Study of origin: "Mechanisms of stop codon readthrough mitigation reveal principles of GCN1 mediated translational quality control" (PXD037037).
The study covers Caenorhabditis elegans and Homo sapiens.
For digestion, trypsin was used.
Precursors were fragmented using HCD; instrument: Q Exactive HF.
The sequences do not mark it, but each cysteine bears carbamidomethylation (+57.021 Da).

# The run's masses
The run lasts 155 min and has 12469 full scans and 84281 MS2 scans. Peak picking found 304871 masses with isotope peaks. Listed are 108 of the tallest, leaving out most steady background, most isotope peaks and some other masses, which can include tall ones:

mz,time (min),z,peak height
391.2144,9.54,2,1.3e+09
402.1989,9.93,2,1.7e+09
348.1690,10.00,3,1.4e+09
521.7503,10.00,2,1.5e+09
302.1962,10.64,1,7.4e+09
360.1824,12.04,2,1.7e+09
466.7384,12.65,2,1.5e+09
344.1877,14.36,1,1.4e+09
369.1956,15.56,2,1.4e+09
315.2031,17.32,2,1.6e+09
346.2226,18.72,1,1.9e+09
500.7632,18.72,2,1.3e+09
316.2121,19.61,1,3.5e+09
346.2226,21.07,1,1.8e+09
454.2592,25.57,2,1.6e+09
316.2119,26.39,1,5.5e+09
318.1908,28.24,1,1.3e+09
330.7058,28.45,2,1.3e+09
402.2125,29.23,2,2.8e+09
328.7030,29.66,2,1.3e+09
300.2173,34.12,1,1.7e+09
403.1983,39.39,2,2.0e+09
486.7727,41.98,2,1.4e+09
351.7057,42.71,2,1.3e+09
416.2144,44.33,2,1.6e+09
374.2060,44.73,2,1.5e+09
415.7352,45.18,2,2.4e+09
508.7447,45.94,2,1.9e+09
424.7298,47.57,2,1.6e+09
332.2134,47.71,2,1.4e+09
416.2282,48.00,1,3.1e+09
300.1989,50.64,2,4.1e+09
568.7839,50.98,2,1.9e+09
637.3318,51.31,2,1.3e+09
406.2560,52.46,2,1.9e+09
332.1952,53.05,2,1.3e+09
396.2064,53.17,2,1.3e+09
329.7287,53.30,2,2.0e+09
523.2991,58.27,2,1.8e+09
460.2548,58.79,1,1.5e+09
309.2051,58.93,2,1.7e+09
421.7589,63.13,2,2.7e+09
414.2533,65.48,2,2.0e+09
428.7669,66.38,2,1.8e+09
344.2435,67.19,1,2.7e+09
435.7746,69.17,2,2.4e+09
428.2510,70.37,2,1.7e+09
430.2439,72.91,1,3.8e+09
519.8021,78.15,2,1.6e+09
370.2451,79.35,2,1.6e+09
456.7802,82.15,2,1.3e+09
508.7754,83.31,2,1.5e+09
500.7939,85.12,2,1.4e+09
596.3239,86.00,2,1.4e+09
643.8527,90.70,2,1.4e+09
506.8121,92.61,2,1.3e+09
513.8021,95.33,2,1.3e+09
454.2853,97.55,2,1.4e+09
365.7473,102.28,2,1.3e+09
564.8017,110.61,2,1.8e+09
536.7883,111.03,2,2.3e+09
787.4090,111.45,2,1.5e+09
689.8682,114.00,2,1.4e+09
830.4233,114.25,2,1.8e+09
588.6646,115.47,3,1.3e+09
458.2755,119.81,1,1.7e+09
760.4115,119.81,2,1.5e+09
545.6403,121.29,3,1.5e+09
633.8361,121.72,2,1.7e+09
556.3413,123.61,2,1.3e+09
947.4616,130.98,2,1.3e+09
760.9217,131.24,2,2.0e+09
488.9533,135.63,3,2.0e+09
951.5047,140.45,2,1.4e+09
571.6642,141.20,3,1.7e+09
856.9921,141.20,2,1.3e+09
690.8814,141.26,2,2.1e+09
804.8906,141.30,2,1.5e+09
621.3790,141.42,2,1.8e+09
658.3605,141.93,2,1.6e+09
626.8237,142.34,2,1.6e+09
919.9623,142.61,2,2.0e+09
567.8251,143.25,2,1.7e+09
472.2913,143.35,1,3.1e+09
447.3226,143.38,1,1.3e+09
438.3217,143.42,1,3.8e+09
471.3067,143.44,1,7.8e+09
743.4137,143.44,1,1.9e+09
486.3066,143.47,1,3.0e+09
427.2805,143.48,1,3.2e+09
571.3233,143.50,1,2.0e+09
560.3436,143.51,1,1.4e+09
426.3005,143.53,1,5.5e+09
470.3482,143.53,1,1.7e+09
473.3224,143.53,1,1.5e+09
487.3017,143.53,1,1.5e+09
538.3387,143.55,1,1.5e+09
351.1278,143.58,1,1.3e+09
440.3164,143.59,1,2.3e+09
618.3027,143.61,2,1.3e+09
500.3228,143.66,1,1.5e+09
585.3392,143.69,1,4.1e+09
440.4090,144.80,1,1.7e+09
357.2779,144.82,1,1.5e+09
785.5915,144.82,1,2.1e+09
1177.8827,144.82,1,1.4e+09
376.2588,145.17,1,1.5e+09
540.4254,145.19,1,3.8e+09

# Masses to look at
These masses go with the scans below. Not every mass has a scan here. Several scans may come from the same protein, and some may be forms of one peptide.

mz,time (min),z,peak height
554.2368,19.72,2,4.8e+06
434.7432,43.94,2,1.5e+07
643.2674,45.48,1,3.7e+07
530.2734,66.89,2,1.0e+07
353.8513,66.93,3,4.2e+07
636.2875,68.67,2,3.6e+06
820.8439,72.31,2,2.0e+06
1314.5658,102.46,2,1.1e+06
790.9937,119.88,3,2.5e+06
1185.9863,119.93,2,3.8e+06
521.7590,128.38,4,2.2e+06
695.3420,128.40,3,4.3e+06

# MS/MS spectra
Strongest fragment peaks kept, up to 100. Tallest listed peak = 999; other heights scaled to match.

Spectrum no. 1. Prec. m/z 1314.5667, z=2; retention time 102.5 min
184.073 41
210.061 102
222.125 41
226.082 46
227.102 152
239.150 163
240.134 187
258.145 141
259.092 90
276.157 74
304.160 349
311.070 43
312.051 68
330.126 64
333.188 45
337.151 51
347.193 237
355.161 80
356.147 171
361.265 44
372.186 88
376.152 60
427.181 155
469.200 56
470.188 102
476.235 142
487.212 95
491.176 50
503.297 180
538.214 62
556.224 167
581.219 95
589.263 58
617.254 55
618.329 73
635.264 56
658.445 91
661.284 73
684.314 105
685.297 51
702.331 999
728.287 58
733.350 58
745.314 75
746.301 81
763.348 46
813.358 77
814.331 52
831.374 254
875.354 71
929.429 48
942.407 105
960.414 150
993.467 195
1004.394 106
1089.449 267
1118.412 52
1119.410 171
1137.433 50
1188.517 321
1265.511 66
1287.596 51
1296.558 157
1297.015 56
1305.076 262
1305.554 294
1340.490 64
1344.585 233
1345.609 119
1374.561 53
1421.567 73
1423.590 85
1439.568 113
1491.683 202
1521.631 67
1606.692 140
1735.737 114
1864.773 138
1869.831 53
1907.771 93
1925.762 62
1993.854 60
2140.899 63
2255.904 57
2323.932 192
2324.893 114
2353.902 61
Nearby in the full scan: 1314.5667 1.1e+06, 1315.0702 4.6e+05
Fragment matches: y2 = 276.16, y3 = 347.19, y4 = 476.24, y6 = 702.33, y7 = 831.37, y8 = 960.41, y9 = 1089.45, y10 = 1188.52, y11 = 1287.60, y13 = 1491.68, y14 = 1606.69, y15 = 1735.74, y16 = 1864.77, y17 = 1993.85, y18 = 2140.90, y19 = 2255.90, b3 = 372.19, b4 = 487.21, b12 = 1439.57, b16 = 1925.76, y2-H2O = 258.15, y6-H2O = 684.31, y6-NH3 = 685.30, y7-H2O = 813.36, y7-NH3 = 814.33, y8-H2O = 942.41, y20-NH3 = 2353.90, b2-H2O = 239.15, b2-NH3 = 240.13, b3-NH3 = 355.16, b4-H2O = 469.20, b4-NH3 = 470.19, b5-NH3 = 617.25, b6-H2O = 745.31, b6-NH3 = 746.30, b7-NH3 = 875.35, b8-NH3 = 1004.39, b9-H2O = 1118.41, b9-NH3 = 1119.41, b10-H2O = 1265.51, b12-H2O = 1421.57, b13-NH3 = 1521.63, b16-H2O = 1907.77, parent-H2O++ = 1305.08, parent-NH3++ = 1305.55, EP internal = 227.10, EE internal = 259.09, EEA internal = 330.13, EEP internal = 356.15, PEEA internal = 427.18, PEEAE internal = 556.22
Interpretation: QKDDFEEEDFGVVEEEPEEAEK with an M+1 precursor (confidence 99%)

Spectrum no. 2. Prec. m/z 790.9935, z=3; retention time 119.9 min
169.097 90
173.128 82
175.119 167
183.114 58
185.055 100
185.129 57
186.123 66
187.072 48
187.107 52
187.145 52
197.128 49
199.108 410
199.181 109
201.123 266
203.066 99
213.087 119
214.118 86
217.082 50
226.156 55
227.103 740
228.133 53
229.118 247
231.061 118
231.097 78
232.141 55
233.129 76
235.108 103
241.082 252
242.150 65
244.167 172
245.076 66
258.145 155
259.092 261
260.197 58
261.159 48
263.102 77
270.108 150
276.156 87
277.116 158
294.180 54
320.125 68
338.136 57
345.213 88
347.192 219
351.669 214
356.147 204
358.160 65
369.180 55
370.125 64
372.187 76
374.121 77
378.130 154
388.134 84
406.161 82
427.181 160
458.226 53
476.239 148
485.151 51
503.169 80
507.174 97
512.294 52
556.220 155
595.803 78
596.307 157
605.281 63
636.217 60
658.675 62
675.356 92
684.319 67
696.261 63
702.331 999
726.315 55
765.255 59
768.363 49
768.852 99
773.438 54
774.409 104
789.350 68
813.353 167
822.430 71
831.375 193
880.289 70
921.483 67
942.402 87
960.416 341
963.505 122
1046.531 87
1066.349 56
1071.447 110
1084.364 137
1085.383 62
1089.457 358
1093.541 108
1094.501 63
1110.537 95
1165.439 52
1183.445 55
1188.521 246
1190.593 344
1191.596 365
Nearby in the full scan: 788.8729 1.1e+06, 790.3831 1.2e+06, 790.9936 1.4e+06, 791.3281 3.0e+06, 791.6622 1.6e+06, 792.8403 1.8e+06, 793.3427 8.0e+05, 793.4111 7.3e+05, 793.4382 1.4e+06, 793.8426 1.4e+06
Fragment matches: y2 = 276.16, y3 = 347.19, y4 = 476.24, y5 = 605.28, y6 = 702.33, y6++ = 351.67, y7 = 831.38, y8 = 960.42, y9 = 1089.46, y10 = 1188.52, b2 = 231.06, b3 = 378.13, b4 = 507.17, b5 = 636.22, b6 = 765.26, b7 = 880.29, b9 = 1084.36, b10 = 1183.45, y2-H2O = 258.15, y4-H2O = 458.23, y6-H2O = 684.32, y7-H2O = 813.35, y8-H2O = 942.40, y9-H2O = 1071.45, b10-H2O = 1165.44, a2 = 203.07, DFG internal = 320.13, EEP-H2O internal = 338.14, EEP internal = 356.15, VEE internal = 358.16, EEE-H2O internal = 370.13, EED internal = 374.12, EEE internal = 388.13, FEE internal = 406.16, PEEA internal = 427.18
Interpretation: DDFEEEDFGVVEEEPEEAEK (confidence 99%)

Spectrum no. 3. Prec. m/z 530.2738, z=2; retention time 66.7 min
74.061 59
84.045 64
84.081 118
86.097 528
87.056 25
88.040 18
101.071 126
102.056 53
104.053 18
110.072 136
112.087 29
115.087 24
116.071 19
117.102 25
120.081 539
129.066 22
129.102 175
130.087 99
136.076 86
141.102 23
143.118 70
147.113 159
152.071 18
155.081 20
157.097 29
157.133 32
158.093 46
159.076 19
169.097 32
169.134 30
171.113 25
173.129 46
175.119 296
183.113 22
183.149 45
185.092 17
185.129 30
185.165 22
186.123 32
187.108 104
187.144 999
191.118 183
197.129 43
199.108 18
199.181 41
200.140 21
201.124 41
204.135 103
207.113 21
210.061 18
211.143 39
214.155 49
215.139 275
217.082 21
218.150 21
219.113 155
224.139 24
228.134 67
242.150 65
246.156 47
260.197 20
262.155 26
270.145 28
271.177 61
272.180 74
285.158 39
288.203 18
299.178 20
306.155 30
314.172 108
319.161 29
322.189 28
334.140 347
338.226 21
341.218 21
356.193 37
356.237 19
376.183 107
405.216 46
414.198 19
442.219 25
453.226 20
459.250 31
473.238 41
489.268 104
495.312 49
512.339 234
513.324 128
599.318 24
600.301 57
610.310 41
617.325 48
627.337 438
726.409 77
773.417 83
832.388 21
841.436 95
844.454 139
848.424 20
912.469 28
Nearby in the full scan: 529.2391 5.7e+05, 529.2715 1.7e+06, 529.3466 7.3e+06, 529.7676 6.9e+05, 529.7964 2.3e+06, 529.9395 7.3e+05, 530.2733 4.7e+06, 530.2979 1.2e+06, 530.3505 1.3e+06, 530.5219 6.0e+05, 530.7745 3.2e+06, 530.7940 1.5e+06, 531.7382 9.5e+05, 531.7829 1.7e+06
Fragment matches: y1 = 175.12, y2 = 322.19, y3 = 459.25, y5 = 627.34, y5++ = 314.17, y6 = 726.41, y7 = 841.44, y8 = 912.47, b2 = 219.11, b3 = 334.14, y1-NH3 = 158.09, y3-NH3 = 442.22, y5-NH3 = 610.31, a2 = 191.12, PAH internal = 306.16, PAHF internal = 453.23, imm. D = 88.04, imm. H = 110.07, imm. R-NH3 = 112.09, imm. F = 120.08
Interpretation: FADVPAHFR (confidence 99%)

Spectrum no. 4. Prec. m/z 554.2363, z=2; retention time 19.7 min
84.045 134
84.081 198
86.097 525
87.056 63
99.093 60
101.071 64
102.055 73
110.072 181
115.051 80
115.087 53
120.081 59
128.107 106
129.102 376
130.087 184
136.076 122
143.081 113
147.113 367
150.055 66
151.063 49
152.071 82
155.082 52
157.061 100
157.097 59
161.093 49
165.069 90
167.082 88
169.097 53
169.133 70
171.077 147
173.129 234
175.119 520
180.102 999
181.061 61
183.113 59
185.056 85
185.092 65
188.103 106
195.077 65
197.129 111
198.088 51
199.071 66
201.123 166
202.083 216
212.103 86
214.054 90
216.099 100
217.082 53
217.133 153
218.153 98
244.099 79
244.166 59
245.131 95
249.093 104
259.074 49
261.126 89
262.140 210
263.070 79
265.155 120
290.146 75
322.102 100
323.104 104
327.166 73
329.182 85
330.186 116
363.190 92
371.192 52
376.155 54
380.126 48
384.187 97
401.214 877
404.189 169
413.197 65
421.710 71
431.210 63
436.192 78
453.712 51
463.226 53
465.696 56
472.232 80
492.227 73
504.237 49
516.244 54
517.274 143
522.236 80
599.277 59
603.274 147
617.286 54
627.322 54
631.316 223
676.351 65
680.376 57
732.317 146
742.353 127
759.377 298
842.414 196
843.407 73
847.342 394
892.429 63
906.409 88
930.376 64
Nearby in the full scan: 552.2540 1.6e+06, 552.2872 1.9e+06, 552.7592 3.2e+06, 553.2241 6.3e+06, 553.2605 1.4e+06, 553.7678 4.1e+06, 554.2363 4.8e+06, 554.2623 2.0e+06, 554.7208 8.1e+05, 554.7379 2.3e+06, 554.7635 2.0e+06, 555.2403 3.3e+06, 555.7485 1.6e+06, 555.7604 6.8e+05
Fragment matches: y1 = 175.12, y3 = 401.21, y4 = 516.24, y5 = 603.27, y6 = 732.32, y7 = 847.34, b2 = 261.13, b3 = 376.16, y3-NH3 = 384.19, y8-CH4SO = 930.38, b2-CH4SO = 197.13, parent-CH4SO++ = 522.24, imm. E-H2O = 84.05, imm. L/I = 86.10, imm. E = 102.06
Interpretation: LM[Oxidation]DESDPER (confidence 99%)

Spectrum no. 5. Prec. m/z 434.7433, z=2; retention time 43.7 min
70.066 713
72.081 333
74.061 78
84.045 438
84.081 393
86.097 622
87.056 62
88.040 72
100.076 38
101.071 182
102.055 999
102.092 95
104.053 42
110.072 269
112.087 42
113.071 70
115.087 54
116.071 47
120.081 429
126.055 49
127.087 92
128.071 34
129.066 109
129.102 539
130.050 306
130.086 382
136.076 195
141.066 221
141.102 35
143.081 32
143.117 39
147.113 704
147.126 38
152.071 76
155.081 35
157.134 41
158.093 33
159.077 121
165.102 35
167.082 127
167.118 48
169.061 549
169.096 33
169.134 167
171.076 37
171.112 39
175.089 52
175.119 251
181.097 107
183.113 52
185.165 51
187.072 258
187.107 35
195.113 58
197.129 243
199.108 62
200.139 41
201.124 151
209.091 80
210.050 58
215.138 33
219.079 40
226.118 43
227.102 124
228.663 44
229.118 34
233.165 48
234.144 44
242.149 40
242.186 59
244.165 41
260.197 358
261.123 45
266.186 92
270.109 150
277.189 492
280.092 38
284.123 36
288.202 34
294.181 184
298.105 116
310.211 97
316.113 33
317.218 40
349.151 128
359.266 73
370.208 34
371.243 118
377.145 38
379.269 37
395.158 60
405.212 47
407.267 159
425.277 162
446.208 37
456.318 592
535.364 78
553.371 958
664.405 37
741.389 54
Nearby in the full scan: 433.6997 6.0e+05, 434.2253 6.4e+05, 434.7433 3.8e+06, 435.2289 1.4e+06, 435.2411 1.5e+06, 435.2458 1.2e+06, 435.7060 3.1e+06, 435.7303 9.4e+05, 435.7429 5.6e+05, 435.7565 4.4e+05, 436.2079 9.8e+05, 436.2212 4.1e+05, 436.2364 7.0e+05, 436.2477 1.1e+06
Fragment matches: y1 = 147.11, y2 = 260.20, y3 = 359.27, y4 = 456.32, y4++ = 228.66, y5 = 553.37, y5++ = 277.19, b2 = 187.07, b3 = 316.11, y1-H2O = 129.10, y1-NH3 = 130.09, y2-H2O = 242.19, y6-H2O = 664.41, b2-H2O = 169.06, b3-H2O = 298.11, b4-H2O = 395.16, a1 = 102.06, a2 = 159.08, PP-CO internal = 167.12, PV-CO internal = 169.13, PP internal = 195.11, PV internal = 197.13, EP-CO internal = 199.11, EP-H2O internal = 209.09, EP internal = 227.10, GEP internal = 284.12, PPV internal = 294.18, PVL internal = 310.21, PPVL internal = 407.27, imm. P = 70.07, imm. V = 72.08, imm. E-H2O = 84.05, imm. K-NH3 = 84.08, imm. L/I = 86.10
Interpretation: EGEPPVLK (confidence 99%)

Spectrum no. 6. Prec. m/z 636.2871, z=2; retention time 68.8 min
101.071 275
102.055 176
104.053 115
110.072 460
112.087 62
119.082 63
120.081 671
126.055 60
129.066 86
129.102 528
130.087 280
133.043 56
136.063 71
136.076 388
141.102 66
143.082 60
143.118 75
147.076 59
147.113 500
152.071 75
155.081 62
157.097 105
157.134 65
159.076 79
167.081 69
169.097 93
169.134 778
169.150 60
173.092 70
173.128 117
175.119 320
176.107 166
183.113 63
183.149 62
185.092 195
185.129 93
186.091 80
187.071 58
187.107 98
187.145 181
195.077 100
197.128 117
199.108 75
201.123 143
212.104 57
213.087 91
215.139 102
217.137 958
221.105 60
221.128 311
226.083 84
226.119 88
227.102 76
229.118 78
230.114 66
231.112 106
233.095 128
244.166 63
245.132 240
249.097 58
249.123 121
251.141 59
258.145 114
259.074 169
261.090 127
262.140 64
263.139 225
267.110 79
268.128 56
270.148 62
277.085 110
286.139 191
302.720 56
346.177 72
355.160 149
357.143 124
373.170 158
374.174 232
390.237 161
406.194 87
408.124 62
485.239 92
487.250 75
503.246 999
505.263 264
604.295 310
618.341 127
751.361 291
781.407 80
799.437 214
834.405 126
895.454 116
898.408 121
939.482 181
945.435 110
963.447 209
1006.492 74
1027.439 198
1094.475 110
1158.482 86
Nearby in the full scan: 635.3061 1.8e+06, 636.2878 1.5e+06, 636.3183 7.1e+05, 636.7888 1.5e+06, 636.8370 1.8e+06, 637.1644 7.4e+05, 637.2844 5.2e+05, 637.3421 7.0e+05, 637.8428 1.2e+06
Fragment matches: y1 = 147.11, y2 = 262.14, y4 = 406.19, y5 = 503.25, y6 = 604.30, y7 = 751.36, y9 = 1027.44, y10 = 1158.48, b2 = 245.13, b3 = 374.17, y1-H2O = 129.10, y1-NH3 = 130.09, y5-H2O = 485.24, y8-CH4SO = 834.41, y9-CH4SO = 963.45, a2 = 217.14, a3 = 346.18, TPS-H2O internal = 268.13, TPS internal = 286.14, PSGD internal = 357.14, MEM[Oxidation] internal = 408.12, imm. E = 102.06, imm. M = 104.05, imm. F = 120.08
Interpretation: IMEM[Oxidation]FTPSGDK (confidence 99%)

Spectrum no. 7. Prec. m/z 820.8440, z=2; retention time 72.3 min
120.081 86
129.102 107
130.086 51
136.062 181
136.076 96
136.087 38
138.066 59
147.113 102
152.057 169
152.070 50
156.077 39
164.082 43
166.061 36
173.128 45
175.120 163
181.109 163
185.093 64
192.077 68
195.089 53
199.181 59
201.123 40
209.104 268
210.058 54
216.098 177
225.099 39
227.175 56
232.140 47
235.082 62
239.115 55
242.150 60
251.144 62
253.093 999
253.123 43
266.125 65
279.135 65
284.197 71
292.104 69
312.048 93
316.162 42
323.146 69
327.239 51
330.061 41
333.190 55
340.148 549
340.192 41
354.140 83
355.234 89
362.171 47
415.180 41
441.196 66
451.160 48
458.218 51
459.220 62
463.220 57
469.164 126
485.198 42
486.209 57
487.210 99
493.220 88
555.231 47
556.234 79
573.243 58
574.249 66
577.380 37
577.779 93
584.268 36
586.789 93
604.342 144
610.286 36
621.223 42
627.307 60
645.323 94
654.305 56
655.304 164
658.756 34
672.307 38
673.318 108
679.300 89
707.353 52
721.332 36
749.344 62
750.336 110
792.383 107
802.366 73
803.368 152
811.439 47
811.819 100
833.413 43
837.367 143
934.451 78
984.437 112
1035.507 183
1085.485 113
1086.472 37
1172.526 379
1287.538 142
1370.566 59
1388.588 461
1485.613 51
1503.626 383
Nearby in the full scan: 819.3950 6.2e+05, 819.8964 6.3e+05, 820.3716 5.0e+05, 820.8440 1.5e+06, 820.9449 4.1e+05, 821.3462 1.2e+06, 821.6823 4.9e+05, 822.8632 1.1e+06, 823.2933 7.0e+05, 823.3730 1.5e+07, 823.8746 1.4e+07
Fragment matches: y1 = 175.12, y2 = 232.14, y3 = 333.19, y4 = 493.22, y5 = 679.30, y6 = 750.34, y7 = 837.37, y8 = 984.44, y9 = 1085.49, y10 = 1172.53, y11 = 1287.54, y12 = 1388.59, y13 = 1503.63, b2 = 253.09, b3 = 354.14, b4 = 469.16, y3-NH3 = 316.16, y12-H2O = 1370.57, y13-H2O = 1485.61, b2-H2O = 235.08, b4-H2O = 451.16, a2 = 225.10, imm. F = 120.08
Interpretation: HDTDSTFSAWCTGR (confidence 99%)

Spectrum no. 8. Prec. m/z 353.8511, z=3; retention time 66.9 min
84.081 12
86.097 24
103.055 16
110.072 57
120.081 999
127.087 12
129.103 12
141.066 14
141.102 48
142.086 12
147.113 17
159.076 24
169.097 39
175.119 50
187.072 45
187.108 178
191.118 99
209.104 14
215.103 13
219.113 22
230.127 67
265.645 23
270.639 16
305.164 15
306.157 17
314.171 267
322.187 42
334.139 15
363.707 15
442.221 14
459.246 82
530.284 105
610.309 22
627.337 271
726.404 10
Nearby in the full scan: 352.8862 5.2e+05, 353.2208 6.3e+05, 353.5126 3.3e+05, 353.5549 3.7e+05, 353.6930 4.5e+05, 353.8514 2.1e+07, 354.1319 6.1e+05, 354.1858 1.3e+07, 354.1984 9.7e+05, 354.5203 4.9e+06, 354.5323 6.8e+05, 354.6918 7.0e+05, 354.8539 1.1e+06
Same neutral mass as scan 3, in a different charge state and at about the same time. The peaks in common include scan 3's b2, b3, y1, y2, y3, y5, y5++ and y6.
Fragment matches: y1 = 175.12, y2 = 322.19, y3 = 459.25, y3++ = 230.13, y4 = 530.28, y4++ = 265.65, y5 = 627.34, y5++ = 314.17, y6 = 726.40, y6++ = 363.71, b2 = 219.11, b3 = 334.14, y2-NH3 = 305.16, y3-NH3 = 442.22, y5-NH3 = 610.31, a2 = 191.12, PA-CO internal = 141.10, AD-CO internal = 159.08, PA internal = 169.10, AD internal = 187.07, DV-CO internal = 187.11, AH internal = 209.10, DV internal = 215.10, PAH internal = 306.16, imm. H = 110.07, imm. F = 120.08
Interpretation: FADVPAHFR (confidence 99%)

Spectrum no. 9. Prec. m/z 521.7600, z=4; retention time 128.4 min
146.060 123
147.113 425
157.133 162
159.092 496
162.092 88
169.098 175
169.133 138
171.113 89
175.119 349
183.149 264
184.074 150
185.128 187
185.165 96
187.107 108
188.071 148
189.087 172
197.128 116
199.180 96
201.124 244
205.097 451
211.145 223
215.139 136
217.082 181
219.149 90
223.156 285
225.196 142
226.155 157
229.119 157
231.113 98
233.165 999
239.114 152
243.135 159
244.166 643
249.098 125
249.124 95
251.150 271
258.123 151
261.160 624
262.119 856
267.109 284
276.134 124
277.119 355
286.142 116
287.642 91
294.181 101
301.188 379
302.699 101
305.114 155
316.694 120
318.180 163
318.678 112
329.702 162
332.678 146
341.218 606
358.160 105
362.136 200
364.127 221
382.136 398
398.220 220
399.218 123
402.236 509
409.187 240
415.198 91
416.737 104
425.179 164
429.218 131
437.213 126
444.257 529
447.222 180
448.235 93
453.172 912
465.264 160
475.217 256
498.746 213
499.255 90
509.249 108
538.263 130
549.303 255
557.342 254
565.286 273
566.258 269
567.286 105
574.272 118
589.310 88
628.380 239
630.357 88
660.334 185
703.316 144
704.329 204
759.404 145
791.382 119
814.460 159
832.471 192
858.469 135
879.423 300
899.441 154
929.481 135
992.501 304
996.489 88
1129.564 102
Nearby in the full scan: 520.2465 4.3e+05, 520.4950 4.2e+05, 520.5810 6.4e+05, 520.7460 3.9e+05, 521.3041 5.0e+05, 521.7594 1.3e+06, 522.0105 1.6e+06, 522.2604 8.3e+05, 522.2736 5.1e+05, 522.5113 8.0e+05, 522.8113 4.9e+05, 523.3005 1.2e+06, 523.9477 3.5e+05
Fragment matches: y1 = 147.11, y2 = 244.17, y3 = 301.19, y4 = 402.24, y5 = 549.30, y8 = 879.42, y9 = 992.50, y10 = 1129.56, y10++ = 565.29, b2 = 267.11, b3 = 382.14, b4 = 453.17, b5 = 566.26, b12++ = 704.33, y2-H2O = 226.16, y6-NH3 = 660.33, b2-H2O = 249.10, b3-H2O = 364.13, a2 = 239.11, a4 = 425.18, a5 = 538.26, FIH internal = 398.22
Interpretation: HEDAIEFIHISDQFTGPK (confidence 99%)

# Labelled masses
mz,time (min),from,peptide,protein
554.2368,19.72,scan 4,LM[Oxidation]DESDPER,ccdc-47
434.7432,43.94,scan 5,EGEPPVLK,ccdc-47
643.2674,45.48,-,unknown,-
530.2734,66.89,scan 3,FADVPAHFR,ccdc-47
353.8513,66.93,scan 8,FADVPAHFR,ccdc-47
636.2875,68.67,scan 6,IMEM[Oxidation]FTPSGDK,ccdc-47
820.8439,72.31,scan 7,HDTDSTFSAWCTGR,ccdc-47
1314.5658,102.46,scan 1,QKDDFEEEDFGVVEEEPEEAEK with an M+1 precursor,ccdc-47
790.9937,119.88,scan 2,DDFEEEDFGVVEEEPEEAEK,ccdc-47
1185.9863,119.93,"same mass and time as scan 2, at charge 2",DDFEEEDFGVVEEEPEEAEK,ccdc-47
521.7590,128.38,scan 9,HEDAIEFIHISDQFTGPK,ccdc-47
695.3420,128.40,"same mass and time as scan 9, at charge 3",HEDAIEFIHISDQFTGPK,ccdc-47

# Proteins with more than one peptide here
- Scans 1, 2, 3, 4, 5, 6, 7, 8 and 9: 8 peptides of PAT complex subunit CCDC47 (ccdc-47, Q23382). These scans cover residues 44-73, 90-98, 167-180, 202-212, 293-310 and 408-416 of its 442 residues.